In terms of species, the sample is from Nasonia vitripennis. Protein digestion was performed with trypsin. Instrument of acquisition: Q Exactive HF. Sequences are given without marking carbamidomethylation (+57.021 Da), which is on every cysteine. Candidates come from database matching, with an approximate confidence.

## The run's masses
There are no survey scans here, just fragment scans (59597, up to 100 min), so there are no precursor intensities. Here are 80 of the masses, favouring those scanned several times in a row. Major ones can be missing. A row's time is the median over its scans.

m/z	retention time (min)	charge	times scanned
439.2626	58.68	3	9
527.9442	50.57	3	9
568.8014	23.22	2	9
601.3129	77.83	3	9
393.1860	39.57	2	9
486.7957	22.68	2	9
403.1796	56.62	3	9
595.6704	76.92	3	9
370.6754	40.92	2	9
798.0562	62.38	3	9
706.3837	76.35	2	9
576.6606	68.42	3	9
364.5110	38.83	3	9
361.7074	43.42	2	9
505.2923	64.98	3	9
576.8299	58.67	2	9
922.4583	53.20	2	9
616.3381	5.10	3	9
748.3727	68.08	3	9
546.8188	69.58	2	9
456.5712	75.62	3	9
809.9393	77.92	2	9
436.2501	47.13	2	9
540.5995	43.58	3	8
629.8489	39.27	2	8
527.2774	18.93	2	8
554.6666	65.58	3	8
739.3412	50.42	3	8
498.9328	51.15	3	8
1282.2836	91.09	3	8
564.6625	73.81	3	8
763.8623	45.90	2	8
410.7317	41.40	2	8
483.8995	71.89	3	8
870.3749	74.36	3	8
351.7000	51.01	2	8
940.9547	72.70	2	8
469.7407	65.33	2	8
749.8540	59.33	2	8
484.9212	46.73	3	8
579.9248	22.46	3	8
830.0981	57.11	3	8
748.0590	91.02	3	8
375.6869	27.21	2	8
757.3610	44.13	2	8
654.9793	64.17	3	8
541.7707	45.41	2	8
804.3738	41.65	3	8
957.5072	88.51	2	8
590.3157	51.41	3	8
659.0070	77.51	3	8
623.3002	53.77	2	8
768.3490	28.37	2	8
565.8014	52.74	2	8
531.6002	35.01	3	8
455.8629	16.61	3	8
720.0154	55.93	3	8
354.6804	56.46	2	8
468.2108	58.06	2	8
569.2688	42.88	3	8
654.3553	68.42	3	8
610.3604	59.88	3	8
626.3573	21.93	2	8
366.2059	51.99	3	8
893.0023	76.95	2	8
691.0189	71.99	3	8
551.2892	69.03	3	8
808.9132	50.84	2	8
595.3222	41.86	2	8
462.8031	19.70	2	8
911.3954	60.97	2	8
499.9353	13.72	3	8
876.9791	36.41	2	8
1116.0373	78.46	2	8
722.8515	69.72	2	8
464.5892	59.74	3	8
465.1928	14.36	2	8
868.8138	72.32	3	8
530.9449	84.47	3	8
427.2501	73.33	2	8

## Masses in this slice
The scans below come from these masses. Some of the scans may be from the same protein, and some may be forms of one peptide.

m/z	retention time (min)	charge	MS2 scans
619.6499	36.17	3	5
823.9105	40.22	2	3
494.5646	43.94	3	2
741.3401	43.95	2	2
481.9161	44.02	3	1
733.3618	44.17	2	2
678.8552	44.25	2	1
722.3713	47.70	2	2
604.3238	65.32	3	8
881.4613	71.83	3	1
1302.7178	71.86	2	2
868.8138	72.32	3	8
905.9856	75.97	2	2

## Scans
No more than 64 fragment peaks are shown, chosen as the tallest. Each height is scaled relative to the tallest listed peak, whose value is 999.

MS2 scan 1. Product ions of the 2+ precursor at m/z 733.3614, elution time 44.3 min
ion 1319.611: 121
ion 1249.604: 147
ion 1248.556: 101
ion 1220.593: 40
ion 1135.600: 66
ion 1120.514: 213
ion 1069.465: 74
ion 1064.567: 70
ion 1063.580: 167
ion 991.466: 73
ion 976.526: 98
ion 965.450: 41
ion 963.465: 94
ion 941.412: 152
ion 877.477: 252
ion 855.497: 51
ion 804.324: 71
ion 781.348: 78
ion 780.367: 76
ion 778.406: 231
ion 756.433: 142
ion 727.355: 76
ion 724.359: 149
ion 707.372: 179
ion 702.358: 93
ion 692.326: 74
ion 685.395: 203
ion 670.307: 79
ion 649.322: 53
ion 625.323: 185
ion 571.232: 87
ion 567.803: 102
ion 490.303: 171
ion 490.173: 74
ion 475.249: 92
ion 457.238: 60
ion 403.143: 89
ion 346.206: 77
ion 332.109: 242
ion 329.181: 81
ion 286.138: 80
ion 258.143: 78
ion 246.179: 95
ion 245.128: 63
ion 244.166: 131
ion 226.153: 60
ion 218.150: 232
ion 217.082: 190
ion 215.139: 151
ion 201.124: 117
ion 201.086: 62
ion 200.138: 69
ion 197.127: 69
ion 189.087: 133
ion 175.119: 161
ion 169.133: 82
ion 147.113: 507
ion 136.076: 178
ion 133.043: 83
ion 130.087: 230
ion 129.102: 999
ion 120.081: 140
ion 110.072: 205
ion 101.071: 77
Matched peaks: none made
Best match: no peptide assigned

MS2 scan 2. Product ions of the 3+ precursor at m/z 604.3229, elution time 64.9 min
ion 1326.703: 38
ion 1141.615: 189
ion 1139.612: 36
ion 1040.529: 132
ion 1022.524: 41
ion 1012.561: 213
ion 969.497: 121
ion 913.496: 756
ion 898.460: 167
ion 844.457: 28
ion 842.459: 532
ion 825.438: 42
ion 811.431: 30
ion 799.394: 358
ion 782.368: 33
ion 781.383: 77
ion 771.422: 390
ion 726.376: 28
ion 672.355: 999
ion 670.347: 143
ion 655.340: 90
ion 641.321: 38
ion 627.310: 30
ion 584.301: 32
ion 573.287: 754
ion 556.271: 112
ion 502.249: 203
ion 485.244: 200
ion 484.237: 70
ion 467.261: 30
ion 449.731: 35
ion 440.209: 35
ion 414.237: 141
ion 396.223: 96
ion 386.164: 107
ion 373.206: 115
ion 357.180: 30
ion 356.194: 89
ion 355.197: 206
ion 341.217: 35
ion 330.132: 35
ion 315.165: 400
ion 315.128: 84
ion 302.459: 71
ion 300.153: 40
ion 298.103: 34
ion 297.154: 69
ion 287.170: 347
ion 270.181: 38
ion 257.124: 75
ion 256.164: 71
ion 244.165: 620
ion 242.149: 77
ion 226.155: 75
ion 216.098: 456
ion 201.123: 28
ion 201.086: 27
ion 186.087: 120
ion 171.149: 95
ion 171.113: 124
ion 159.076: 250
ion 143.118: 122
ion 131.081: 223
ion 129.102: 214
Matched peaks: y6 = 672.355, y9 = 913.496, y5 = 573.287, y2 = 244.165, y8 = 842.459, b3 = 216.098, b4 = 315.165, y7 = 771.422, b9 = 799.394, a4 = 287.170, b2 = 159.076, a2 = 131.081, y1-18 = 129.102, y10 = 1012.561, y3-18 = 355.197, y4 = 502.249, y11 = 1141.615, b10 = 898.460, b8 = 670.347, b5 = 414.237, b12 = 1040.529, int(VA) = 171.113, int(VA-28) = 143.118, b11 = 969.497, int(GQ) = 186.087, y3 = 373.206, int(AGQE) = 386.164, b5-18 = 396.223, int(VAGQ) = 356.194, int(GQE) = 315.128, int(VAA) = 242.149, b9-18 = 781.383, y2-18 = 226.155, int(AGQ) = 257.124, int(GVV) = 256.164, y4-18 = 484.237, b4-18 = 297.154, y8-17 = 825.438, b12-18 = 1022.524, int(EVA) = 300.153, int(VVA) = 270.181, b13 = 1139.612, int(VAAV) = 341.217, b9-17 = 782.368, b6-18 = 467.261, int(AE) = 201.086
Best match: SAGVVAGQEVAAVVAEEPK (near certain, 99%)
Source protein: Uncharacterized protein (A0A7M7IMA8)

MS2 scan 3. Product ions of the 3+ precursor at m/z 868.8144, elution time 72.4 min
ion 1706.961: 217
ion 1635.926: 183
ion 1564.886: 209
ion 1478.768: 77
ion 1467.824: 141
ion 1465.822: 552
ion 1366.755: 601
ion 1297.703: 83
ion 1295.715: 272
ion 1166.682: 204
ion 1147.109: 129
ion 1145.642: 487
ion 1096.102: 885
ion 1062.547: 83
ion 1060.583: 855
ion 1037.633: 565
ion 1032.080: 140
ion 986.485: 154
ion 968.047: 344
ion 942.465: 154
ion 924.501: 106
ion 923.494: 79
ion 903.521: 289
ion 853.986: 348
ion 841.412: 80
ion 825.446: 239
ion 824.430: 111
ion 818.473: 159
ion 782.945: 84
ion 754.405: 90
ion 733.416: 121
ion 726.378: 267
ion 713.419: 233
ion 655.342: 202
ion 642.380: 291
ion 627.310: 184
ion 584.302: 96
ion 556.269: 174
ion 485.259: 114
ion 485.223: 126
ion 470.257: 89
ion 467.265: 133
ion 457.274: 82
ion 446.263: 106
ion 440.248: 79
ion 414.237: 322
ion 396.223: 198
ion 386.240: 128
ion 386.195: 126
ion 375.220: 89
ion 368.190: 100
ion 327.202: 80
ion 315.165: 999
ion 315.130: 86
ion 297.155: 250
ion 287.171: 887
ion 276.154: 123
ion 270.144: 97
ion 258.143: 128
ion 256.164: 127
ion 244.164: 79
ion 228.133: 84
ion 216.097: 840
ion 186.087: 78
Relative to scan 2, this peptide measures about 793.47 Da heavier. Shared peaks include that scan's b3, b4 and b5. Moved by the same mass: scan 2's y2 to 1037.633 (y10 here), y3 to 1166.682 (y11 here), y4 to 1295.715 (y12 here), y5 to 1366.755 (y13 here), y6 to 1465.822 (y14 here).
Matched peaks: b4 = 315.165, a4 = 287.171, y22^2 = 1096.102, y21^2 = 1060.583, b3 = 216.097, y13 = 1366.755, y10 = 1037.633, y14 = 1465.822, y23^2 = 1145.642, y17^2 = 853.986, y19^2 = 968.047, b5 = 414.237, y6 = 642.380, y18^2 = 903.521, y12 = 1295.715, b4-18 = 297.155, y7 = 713.419, y17 = 1706.961, y15 = 1564.886, y11 = 1166.682, b5-18 = 396.223, y16 = 1635.926, y16^2 = 818.473, y20^2 = 1032.080, b6-18 = 467.265, a5 = 386.240, y2-18 = 258.143, int(GVV) = 256.164, y2 = 276.154, y14^2 = 733.416, y4 = 446.263, y3 = 375.220, int(GQE) = 315.130, int(AGV) = 228.133, y15^2 = 782.945, int(AGVV) = 327.202, int(GQ) = 186.087
Best match: SAGVVAGQEVAAVVAEEPKVAPVAVEK (near certain, 99%)
Source protein: Uncharacterized protein (A0A7M7IMA8)

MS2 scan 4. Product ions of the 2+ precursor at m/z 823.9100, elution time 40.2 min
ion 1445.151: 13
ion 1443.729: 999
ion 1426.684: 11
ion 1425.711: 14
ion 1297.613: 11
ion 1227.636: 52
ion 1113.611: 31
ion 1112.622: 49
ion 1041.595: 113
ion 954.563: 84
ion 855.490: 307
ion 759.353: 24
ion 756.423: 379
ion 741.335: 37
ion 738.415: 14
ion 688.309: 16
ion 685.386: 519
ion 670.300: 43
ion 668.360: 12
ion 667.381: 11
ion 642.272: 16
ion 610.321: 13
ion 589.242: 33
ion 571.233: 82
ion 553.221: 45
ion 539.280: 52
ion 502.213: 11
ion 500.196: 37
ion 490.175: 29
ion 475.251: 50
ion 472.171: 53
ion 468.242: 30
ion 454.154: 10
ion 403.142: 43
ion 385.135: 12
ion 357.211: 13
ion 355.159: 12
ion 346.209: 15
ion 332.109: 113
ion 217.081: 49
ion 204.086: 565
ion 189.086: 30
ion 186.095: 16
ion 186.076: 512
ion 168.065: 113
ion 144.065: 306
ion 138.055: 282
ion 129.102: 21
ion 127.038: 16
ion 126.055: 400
Matched peaks: Y0 = 1443.729, oxonium HexNAc = 204.086, y6 = 685.386, oxonium HexNAc-H2O = 186.076, y7 = 756.423, y8 = 855.490, oxonium HexNAc fragment = 144.065, oxonium HexNAc fragment = 138.055, oxonium HexNAc-2H2O = 168.065, y10 = 1041.595, b3 = 332.109, y9 = 954.563, b6-18 = 571.233, b5-18 = 472.171, int(PIEQA) = 539.280, y12 = 1227.636, y4 = 475.251, b2 = 217.081, y11 = 1112.622, b7-18 = 670.300, b4 = 403.142, b8-18 = 741.335, b6 = 589.242, int(PIEQ) = 468.242, a2 = 189.086, b5 = 490.175, b8 = 759.353, y1-18 = 129.102, b7 = 688.309, y3 = 346.209, y7-18 = 738.415, int(ASVV) = 357.211, b4-18 = 385.135, y6-17 = 668.360, y6-18 = 667.381, b13 = 1297.613
Best match: SEDASVVAPIEQAK and O-linked sugar of composition HexNAc1 (+203.079 Da), position not fixed by the fragments (very likely, 90%)
Source protein: Uncharacterized protein (A0A7M7IMA8)

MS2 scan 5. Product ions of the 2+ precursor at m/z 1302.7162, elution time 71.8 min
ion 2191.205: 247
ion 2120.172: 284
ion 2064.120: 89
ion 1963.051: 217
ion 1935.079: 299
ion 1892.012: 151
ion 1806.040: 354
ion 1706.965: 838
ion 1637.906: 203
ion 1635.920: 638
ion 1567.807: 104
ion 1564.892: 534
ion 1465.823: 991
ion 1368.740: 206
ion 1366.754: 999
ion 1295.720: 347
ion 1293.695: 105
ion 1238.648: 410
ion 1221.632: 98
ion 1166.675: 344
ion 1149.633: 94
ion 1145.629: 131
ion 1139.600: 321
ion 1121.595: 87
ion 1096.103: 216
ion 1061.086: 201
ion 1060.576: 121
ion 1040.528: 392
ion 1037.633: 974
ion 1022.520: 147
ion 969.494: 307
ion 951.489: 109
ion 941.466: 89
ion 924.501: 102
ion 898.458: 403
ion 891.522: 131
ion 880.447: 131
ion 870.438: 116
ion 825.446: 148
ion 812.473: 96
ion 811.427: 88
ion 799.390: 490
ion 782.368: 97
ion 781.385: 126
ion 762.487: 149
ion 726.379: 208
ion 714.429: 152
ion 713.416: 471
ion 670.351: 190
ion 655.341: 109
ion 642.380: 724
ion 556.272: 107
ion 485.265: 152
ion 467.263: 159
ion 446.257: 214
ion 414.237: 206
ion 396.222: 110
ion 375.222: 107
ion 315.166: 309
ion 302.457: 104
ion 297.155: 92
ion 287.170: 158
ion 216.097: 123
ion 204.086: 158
The same neutral mass as scan 3, at another charge. Shared peaks include that scan's y13, y14, y15, y16, y17, y21^2, y22^2 and y23^2.
Matched peaks: y13 = 1366.754, y14 = 1465.823, y10 = 1037.633, y17 = 1706.965, y6 = 642.380, y16 = 1635.920, y15 = 1564.892, b9 = 799.390, y7 = 713.416, b10 = 898.458, b12 = 1040.528, y18 = 1806.040, y12 = 1295.720, y11 = 1166.675, b13 = 1139.600, b4 = 315.166, b11 = 969.494, y19 = 1935.079, y21 = 2120.172, y22 = 2191.205, b21 = 1963.051, y22^2 = 1096.103, y4 = 446.257, b5 = 414.237, y21^2+i = 1061.086, b8 = 670.351, b6-18 = 467.263, a4 = 287.170, b6 = 485.265, b20 = 1892.012, b12-18 = 1022.520, b10-18 = 880.447, y23^2 = 1145.629, b9-18 = 781.385, b3 = 216.097, y21^2 = 1060.576, b5-18 = 396.222, b11-18 = 951.489, y3 = 375.222, precursor-18^2 = 1293.695, b17 = 1567.807, b14-17 = 1221.632, b9-17 = 782.368, y8 = 812.473, y11-17 = 1149.633, b4-18 = 297.155, b13-18 = 1121.595
Best match: SAGVVAGQEVAAVVAEEPKVAPVAVEK (near certain, 99%)
Source protein: Uncharacterized protein (A0A7M7IMA8)

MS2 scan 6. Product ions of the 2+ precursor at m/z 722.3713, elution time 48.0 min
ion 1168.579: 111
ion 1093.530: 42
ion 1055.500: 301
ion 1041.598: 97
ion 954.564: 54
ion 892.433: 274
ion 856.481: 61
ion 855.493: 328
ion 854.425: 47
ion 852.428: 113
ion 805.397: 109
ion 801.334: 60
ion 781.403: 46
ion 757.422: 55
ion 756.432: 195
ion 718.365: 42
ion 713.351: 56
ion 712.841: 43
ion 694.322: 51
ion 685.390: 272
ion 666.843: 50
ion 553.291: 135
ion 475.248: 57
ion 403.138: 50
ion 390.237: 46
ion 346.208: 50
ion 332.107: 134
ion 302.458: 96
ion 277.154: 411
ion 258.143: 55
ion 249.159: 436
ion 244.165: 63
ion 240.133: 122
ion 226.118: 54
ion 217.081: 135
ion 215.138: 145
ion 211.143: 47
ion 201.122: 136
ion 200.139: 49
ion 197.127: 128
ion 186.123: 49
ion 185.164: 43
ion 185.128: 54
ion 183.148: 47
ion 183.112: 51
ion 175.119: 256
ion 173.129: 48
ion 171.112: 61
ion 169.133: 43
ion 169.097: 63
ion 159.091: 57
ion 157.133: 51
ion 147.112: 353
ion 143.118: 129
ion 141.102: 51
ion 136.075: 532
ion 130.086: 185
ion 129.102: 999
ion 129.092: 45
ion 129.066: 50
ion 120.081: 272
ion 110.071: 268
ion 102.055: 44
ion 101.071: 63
Matched peaks: y1-18 = 129.102, y1 = 147.112, y8 = 855.493, y6 = 685.390, y7 = 756.432, y1-17 = 130.086, y2-17 = 201.122, b2 = 217.081, b3 = 332.107, int(ASV-18) = 240.133, y10 = 1041.598, imm Q = 101.071, y4 = 475.248, precursor-18^2 = 713.351, int(ASV) = 258.143, y9 = 954.564, b4 = 403.138, y3 = 346.208, y2-18 = 200.139, imm E = 102.055
Best match: SEDASVVAPIEQAK (near certain, 99%)
Source protein: Uncharacterized protein (A0A7M7IMA8)
Likely co-fragmented peptide: LYIYSSGSVEAQK [z=2] - b2 = 277.154, b3 = 390.237, y9 = 892.433, y10 = 1055.500, y11 = 1168.579

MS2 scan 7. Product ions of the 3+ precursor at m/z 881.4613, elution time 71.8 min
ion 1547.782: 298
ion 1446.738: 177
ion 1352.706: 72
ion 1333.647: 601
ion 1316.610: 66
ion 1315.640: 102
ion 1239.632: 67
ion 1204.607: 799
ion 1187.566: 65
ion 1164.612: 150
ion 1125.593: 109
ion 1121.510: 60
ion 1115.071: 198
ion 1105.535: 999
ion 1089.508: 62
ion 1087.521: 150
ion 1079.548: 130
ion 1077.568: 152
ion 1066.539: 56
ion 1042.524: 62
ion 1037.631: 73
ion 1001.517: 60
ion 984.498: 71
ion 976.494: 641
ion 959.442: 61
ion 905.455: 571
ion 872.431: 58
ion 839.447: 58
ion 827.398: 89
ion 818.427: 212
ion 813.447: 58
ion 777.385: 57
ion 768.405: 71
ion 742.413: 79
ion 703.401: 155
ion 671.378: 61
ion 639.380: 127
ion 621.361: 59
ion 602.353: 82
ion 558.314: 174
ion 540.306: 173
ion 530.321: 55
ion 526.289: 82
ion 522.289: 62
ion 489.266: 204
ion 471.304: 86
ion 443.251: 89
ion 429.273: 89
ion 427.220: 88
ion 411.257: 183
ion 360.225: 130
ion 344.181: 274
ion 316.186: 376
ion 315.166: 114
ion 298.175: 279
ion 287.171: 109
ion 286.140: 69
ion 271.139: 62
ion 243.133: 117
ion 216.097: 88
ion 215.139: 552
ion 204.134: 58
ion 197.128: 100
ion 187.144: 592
Matched peaks: y11 = 1204.607, y12 = 1333.647, y22^2 = 1115.071, y23^2 = 1164.612, y21^2 = 1079.548, b4 = 315.166, a4 = 287.171, b24-18^2 = 1125.593, y12-18 = 1315.640, b3 = 216.097, y10 = 1037.631, b26-18^2 = 1239.632, y20-17^2 = 1042.524
Best match: SAGVVAGQEVAAVVAEEPKVAPVAVEK, carrying a calcium ion in place of two protons (+37.947 Da) at an undetermined site (toss-up, 40%)
Source protein: Uncharacterized protein (A0A7M7IMA8), if the peptide is right

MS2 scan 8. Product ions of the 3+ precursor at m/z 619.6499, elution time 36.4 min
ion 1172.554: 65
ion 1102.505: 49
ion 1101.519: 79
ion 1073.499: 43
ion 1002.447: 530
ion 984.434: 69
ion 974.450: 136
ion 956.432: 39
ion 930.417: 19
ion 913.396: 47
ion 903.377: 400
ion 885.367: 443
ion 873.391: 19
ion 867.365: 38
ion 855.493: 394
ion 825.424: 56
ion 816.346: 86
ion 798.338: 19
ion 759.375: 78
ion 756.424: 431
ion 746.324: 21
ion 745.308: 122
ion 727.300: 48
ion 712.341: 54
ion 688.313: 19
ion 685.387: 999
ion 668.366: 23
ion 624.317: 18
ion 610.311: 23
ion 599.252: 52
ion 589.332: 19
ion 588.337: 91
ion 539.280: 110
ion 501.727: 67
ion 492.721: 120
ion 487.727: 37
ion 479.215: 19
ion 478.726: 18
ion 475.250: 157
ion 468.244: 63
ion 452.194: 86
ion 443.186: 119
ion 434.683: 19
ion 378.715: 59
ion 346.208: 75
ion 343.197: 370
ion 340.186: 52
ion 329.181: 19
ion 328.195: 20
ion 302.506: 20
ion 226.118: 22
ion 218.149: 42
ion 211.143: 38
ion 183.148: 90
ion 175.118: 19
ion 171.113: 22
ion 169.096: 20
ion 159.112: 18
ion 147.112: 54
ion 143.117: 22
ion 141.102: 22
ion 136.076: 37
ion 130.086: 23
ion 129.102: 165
Compared with scan 6, this peptide measures about 413.20 Da heavier. Recurring here: that scan's y1, y3, y4, y6, y7 and y8. Shifted by that mass: that scan's b3 to 745.308 (b6 here), b4 to 816.346 (b7 here).
Matched peaks: y6 = 685.387, b9 = 1002.447, b8-18 = 885.367, y7 = 756.424, b8 = 903.377, y8 = 855.493, y6^2 = 343.197, y1-18 = 129.102, y4 = 475.250, a9 = 974.450, b6 = 745.308, b9-18^2 = 492.721, b8-18^2 = 443.186, int(PIEQA) = 539.280, y5 = 588.337, int(PI-28) = 183.148, b7 = 816.346, b8^2 = 452.194, b10 = 1101.519, y3 = 346.208, b9-18 = 984.434, b9^2 = 501.727, b11 = 1172.554, int(PIEQ) = 468.244, y7^2 = 378.715, y1 = 147.112, int(PIE) = 340.186, b6-18 = 727.300, y2 = 218.149, int(PI) = 211.143, y6-17 = 668.366, y1-17 = 130.086, int(VA-28) = 143.117, int(VA) = 171.113, int(AP-28) = 141.102, int(AP) = 169.096, y3-18 = 328.195, b7-18 = 798.338, y3-17 = 329.181
Best match: EQRSEDASVVAPIEQAK (near certain, 99%)
Source protein: Uncharacterized protein (A0A7M7IMA8)

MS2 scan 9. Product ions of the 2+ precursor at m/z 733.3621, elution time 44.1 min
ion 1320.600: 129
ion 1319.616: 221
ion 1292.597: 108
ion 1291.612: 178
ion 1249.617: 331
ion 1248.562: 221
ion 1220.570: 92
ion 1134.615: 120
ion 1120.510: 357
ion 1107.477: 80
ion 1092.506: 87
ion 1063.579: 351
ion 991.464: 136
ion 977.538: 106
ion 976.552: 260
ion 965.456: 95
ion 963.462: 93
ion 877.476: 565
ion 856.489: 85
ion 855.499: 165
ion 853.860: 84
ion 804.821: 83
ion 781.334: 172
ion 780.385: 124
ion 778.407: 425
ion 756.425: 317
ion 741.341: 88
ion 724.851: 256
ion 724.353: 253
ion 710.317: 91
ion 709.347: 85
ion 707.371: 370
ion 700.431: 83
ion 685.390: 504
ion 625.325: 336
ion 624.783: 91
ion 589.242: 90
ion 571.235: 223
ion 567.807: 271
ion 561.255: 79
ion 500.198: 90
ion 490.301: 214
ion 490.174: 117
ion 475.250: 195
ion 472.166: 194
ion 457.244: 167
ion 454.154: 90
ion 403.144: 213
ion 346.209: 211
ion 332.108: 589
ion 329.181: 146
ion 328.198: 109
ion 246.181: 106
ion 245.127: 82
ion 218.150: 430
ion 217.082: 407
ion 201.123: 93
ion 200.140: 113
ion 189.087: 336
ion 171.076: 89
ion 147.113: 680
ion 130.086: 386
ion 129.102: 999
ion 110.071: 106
Matched peaks: none made
Best match: no peptide assigned

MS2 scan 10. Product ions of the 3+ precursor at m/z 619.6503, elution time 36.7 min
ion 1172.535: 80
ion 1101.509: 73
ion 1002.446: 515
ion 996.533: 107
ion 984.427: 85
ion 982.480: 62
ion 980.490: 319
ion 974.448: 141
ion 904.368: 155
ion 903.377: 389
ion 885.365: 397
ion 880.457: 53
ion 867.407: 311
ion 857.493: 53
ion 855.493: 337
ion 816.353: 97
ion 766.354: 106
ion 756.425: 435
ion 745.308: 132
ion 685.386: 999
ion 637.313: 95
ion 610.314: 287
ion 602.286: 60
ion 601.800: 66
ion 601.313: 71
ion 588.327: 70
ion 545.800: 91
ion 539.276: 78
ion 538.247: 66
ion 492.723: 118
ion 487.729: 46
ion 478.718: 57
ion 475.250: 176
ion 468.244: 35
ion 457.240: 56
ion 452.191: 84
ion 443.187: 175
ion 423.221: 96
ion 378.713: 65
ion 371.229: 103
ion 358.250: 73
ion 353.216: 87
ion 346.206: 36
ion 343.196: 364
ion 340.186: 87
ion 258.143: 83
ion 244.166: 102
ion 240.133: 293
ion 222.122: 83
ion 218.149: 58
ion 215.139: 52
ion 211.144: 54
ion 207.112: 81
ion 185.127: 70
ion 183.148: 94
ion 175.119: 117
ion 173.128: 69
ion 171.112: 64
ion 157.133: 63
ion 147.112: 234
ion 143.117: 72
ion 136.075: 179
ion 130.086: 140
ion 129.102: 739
The same precursor as scan 8 and at about the same time. The peaks in common include that scan's y3, y4, y5, y6, y6^2, y7, y7^2 and y8.
Matched peaks: y6 = 685.386, y1-18 = 129.102, b9 = 1002.446, y7 = 756.425, b8-18 = 885.365, b8 = 903.377, y6^2 = 343.196, y8 = 855.493, int(ASV-18) = 240.133, y1 = 147.112, y4 = 475.250, b8-18^2 = 443.187, a9 = 974.448, y1-17 = 130.086, b6 = 745.308, b9-18^2 = 492.723, b7 = 816.353, int(PI-28) = 183.148, int(PIE) = 340.186, b9-18 = 984.427, b8^2 = 452.191, int(ASV) = 258.143, b11 = 1172.535, b10 = 1101.509, int(VA-28) = 143.117, y5 = 588.327, y7^2 = 378.713, int(VA) = 171.112, y2 = 218.149, y4-18 = 457.240, int(PI) = 211.144, y3 = 346.206, int(PIEQ) = 468.244
Best match: EQRSEDASVVAPIEQAK (near certain, 99%)
Source protein: Uncharacterized protein (A0A7M7IMA8)

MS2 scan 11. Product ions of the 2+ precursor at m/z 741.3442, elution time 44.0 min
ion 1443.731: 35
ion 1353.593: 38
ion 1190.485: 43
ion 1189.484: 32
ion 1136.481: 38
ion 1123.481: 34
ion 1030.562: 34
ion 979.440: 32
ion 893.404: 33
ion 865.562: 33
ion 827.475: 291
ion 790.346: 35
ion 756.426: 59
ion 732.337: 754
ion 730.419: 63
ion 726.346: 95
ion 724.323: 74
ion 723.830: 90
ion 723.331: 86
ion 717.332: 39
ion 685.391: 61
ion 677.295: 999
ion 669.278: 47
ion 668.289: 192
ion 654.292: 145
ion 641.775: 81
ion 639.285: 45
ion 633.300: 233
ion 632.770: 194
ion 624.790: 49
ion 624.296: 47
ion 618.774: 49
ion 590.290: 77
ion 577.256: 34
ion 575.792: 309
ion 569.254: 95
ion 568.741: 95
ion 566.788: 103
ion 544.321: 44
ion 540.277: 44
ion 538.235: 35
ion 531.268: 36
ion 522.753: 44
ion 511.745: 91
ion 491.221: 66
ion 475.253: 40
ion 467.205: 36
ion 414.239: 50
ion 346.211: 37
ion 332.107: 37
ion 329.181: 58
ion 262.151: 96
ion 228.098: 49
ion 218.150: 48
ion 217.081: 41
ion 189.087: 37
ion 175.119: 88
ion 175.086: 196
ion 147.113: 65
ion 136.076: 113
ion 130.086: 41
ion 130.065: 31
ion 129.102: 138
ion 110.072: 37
Matched peaks: none made
Best match: no peptide assigned

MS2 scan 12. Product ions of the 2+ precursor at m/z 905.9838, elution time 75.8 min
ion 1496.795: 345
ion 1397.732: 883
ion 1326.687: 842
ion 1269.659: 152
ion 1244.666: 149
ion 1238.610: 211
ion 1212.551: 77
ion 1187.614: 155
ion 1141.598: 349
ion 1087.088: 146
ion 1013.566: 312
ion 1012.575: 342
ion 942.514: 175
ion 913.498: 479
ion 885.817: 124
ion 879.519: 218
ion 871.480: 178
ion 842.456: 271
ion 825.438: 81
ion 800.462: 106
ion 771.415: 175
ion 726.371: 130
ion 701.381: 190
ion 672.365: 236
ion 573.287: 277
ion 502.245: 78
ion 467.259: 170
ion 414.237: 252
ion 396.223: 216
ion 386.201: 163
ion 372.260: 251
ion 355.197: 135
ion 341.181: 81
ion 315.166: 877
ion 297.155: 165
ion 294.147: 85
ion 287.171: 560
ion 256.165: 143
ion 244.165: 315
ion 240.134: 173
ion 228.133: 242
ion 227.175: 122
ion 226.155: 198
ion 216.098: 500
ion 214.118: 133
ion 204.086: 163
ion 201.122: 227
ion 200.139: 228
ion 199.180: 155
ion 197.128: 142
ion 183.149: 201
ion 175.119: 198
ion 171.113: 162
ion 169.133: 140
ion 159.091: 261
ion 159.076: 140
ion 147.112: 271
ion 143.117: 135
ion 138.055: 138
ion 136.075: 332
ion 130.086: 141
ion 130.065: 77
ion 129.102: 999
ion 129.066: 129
The same neutral mass as scan 2, at another charge, but 11 min later. The peaks in common include scan 2's y4, y5, y6, y7, y8, y9, y10 and y11.
Matched peaks: y1-18 = 129.102, y14 = 1397.732, b4 = 315.166, y13 = 1326.687, a4 = 287.171, b3 = 216.098, y9 = 913.498, y11 = 1141.598, y15 = 1496.795, y10 = 1012.575, y2 = 244.165, y5 = 573.287, y1 = 147.112, y8 = 842.456, b5 = 414.237, int(AGV) = 228.133, y6 = 672.365, b5-18 = 396.223, y2-18 = 226.155, y7 = 771.415, b6-18 = 467.259, b4-18 = 297.155, int(VA) = 171.113, y12 = 1269.659, int(GVV) = 256.165, y1-17 = 130.086, b2 = 159.076, y3-18 = 355.197, int(VA-28) = 143.117, int(AG) = 129.066, y8-17 = 825.438, y4 = 502.245
Best match: SAGVVAGQEVAAVVAEEPK (near certain, 99%)
Source protein: Uncharacterized protein (A0A7M7IMA8)

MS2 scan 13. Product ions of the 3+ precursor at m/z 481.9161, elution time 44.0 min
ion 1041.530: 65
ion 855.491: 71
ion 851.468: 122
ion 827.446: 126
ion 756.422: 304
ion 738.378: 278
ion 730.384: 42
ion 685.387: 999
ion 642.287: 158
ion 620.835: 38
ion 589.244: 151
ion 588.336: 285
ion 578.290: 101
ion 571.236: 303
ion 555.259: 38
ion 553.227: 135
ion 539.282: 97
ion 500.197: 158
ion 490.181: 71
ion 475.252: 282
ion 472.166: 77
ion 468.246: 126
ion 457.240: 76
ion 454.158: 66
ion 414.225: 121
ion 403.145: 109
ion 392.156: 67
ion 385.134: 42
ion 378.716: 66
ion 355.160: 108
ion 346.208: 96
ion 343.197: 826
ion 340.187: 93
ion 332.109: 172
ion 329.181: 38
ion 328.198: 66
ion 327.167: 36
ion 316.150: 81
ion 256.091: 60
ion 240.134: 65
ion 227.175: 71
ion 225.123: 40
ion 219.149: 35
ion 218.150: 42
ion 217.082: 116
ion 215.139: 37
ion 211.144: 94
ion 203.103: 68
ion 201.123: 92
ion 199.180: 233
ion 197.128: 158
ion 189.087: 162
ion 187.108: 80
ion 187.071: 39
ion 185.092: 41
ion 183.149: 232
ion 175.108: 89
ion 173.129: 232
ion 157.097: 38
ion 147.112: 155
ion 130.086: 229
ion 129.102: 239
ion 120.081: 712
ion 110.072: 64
Same neutral mass as scan 6, in a different charge state, but 4 min earlier. Shared peaks include scan 6's b3, b4, y1, y3, y4, y6, y7 and y8.
Matched peaks: y6 = 685.387, y6^2 = 343.197, y7 = 756.422, b6-18 = 571.236, y5 = 588.336, y4 = 475.252, y1-18 = 129.102, int(PI-28) = 183.149, y1-17 = 130.086, b3 = 332.109, a2 = 189.087, y1 = 147.112, b6 = 589.244, int(PIEQ) = 468.246, b2 = 217.082, b4 = 403.145, int(PIEQA) = 539.282, y3 = 346.208, int(PI) = 211.144, int(PIE) = 340.187, y2-17 = 201.123, int(SV) = 187.108, b5-18 = 472.166, y4-18 = 457.240, y8 = 855.491, b5 = 490.181, y3-18 = 328.198, y7^2 = 378.716, b4-18 = 385.134, y2 = 218.150, int(DA) = 187.071, y3-17 = 329.181
Best match: SEDASVVAPIEQAK (near certain, 99%)
Source protein: Uncharacterized protein (A0A7M7IMA8)

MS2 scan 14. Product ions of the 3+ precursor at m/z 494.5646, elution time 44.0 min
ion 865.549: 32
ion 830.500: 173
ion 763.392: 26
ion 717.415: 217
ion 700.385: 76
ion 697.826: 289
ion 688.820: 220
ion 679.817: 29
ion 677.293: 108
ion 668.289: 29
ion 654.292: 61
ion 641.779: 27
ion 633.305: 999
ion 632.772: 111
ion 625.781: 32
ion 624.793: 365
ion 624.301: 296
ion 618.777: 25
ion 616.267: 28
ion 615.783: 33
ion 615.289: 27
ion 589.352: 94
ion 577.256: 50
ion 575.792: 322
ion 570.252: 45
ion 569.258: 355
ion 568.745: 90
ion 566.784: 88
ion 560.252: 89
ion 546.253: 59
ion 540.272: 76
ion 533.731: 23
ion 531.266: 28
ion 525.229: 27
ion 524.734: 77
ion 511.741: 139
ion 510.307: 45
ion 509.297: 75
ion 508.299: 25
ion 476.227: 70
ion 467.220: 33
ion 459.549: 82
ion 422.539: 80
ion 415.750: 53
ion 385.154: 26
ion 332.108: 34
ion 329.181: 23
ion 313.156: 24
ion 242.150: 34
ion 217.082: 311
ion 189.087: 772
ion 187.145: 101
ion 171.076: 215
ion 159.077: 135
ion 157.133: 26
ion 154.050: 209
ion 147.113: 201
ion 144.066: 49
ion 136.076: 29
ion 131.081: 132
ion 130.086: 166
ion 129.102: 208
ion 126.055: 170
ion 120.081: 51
Matched peaks: none made
Best match: unidentified

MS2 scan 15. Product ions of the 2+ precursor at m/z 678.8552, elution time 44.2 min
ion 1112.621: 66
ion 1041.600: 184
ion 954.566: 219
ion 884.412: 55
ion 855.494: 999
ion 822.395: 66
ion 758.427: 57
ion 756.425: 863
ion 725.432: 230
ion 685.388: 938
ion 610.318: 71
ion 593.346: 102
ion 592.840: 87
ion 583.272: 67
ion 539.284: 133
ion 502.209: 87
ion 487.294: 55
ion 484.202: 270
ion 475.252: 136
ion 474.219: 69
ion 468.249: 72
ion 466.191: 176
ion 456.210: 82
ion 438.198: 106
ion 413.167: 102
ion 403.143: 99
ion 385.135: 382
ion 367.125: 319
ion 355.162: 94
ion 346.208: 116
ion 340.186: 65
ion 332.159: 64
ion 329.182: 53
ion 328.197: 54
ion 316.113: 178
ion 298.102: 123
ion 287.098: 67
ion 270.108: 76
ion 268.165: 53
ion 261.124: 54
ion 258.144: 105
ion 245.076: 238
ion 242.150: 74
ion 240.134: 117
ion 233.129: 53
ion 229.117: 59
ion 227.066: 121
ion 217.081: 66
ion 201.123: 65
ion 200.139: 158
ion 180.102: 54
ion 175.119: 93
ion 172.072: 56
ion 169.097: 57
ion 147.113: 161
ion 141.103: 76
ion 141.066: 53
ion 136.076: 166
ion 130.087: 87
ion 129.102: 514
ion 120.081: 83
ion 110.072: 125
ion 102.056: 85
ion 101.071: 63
Relative to scan 13, the neutral mass is about 87.03 Da lighter. Recurring here: that scan's y1, y3, y4, y6, y7 and y8. Shifted by that mass: that scan's b3 to 245.076 (b2 here), b4 to 316.113 (b3 here), b5 to 403.143 (b4 here), b6 to 502.209 (b5 here).
Matched peaks: y8 = 855.494, y6 = 685.388, y7 = 756.425, y1-18 = 129.102, b4-18 = 385.135, b5-18 = 484.202, b2 = 245.076, y9 = 954.566, y10 = 1041.600, b3 = 316.113, y1 = 147.113, y2-18 = 200.139, y4 = 475.252, int(PIEQA) = 539.284, b3-18 = 298.102, b2-18 = 227.066, int(ASV-18) = 240.134, y3 = 346.208, int(ASV) = 258.144, b4 = 403.143, y1-17 = 130.087, b5 = 502.209, a1 = 102.056, int(AP-28) = 141.103, a5 = 474.219, b6-18 = 583.272, y11 = 1112.621, a2 = 217.081, y2-17 = 201.123, int(PIE) = 340.186, imm Q = 101.071, int(AP) = 169.097, y3-18 = 328.197, y3-17 = 329.182, int(VAP) = 268.165
Best match: EDASVVAPIEQAK (near certain, 99%)
Source protein: Uncharacterized protein (A0A7M7IMA8)

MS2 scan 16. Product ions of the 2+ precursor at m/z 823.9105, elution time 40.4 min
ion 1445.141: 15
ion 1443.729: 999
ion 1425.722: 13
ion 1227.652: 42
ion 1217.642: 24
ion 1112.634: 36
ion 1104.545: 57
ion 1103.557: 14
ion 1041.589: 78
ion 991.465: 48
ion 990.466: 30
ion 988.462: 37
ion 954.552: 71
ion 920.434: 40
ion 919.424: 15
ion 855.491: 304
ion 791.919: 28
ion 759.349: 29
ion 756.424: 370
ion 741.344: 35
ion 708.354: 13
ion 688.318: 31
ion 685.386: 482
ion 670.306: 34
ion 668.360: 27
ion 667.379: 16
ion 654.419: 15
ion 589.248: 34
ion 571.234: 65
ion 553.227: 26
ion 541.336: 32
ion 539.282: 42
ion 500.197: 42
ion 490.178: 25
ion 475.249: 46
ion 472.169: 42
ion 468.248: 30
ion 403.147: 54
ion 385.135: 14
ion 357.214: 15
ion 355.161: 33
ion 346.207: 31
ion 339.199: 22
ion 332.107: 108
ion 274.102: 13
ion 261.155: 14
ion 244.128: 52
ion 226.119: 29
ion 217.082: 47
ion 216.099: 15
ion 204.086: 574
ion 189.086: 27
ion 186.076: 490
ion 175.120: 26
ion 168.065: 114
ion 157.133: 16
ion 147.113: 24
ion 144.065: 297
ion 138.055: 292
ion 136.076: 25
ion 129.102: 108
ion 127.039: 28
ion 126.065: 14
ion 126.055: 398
Matched peaks: Y0 = 1443.729, oxonium HexNAc = 204.086, oxonium HexNAc-H2O = 186.076, y6 = 685.386, y7 = 756.424, y8 = 855.491, oxonium HexNAc fragment = 144.065, oxonium HexNAc fragment = 138.055, oxonium HexNAc-2H2O = 168.065, b3 = 332.107, y1-18 = 129.102, y10 = 1041.589, y9 = 954.552, b6-18 = 571.234, b4 = 403.147, b2 = 217.082, y4 = 475.249, y12 = 1227.652, b5-18 = 472.169, int(PIEQA) = 539.282, y11 = 1112.634, b8-18 = 741.344, b7-18 = 670.306, b6 = 589.248, y3 = 346.207, b7 = 688.318, b8 = 759.349, y6-17 = 668.360, a2 = 189.086, b5 = 490.178, y1 = 147.113, y6-18 = 667.379, int(ASVV) = 357.214, b4-18 = 385.135, int(DAS) = 274.102
Best match: SEDASVVAPIEQAK with O-linked sugar of composition HexNAc1 (+203.079 Da); the site is not settled (very likely, 90%)
Source protein: Uncharacterized protein (A0A7M7IMA8)

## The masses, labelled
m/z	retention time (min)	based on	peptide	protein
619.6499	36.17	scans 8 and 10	EQRSEDASVVAPIEQAK	Uncharacterized protein (A0A7M7IMA8)
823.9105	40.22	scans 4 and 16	SEDASVVAPIEQAK plus O-linked sugar of composition HexNAc1 (+203.079 Da), site not determined	Uncharacterized protein (A0A7M7IMA8)
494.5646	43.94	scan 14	unknown	-
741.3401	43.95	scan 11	unknown	-
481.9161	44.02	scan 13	SEDASVVAPIEQAK	Uncharacterized protein (A0A7M7IMA8)
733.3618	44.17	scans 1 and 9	unknown	-
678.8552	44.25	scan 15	EDASVVAPIEQAK	Uncharacterized protein (A0A7M7IMA8)
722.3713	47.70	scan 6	SEDASVVAPIEQAK	Uncharacterized protein (A0A7M7IMA8)
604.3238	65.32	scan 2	SAGVVAGQEVAAVVAEEPK	Uncharacterized protein (A0A7M7IMA8)
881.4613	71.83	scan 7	SAGVVAGQEVAAVVAEEPKVAPVAVEK + a calcium ion in place of two protons (+37.947 Da) (site open) (only a guess)	Uncharacterized protein (A0A7M7IMA8), if the peptide is right
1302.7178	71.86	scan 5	SAGVVAGQEVAAVVAEEPKVAPVAVEK	Uncharacterized protein (A0A7M7IMA8)
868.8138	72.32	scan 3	SAGVVAGQEVAAVVAEEPKVAPVAVEK	Uncharacterized protein (A0A7M7IMA8)
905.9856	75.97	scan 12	SAGVVAGQEVAAVVAEEPK	Uncharacterized protein (A0A7M7IMA8)

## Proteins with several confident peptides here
- Scans 2, 3, 4, 5, 6, 8, 10, 12, 13, 15 and 16: 5 peptides of Uncharacterized protein (A0A7M7IMA8). These scans cover residues 347-390 of its 524 residues. Scan 7 may belong here too.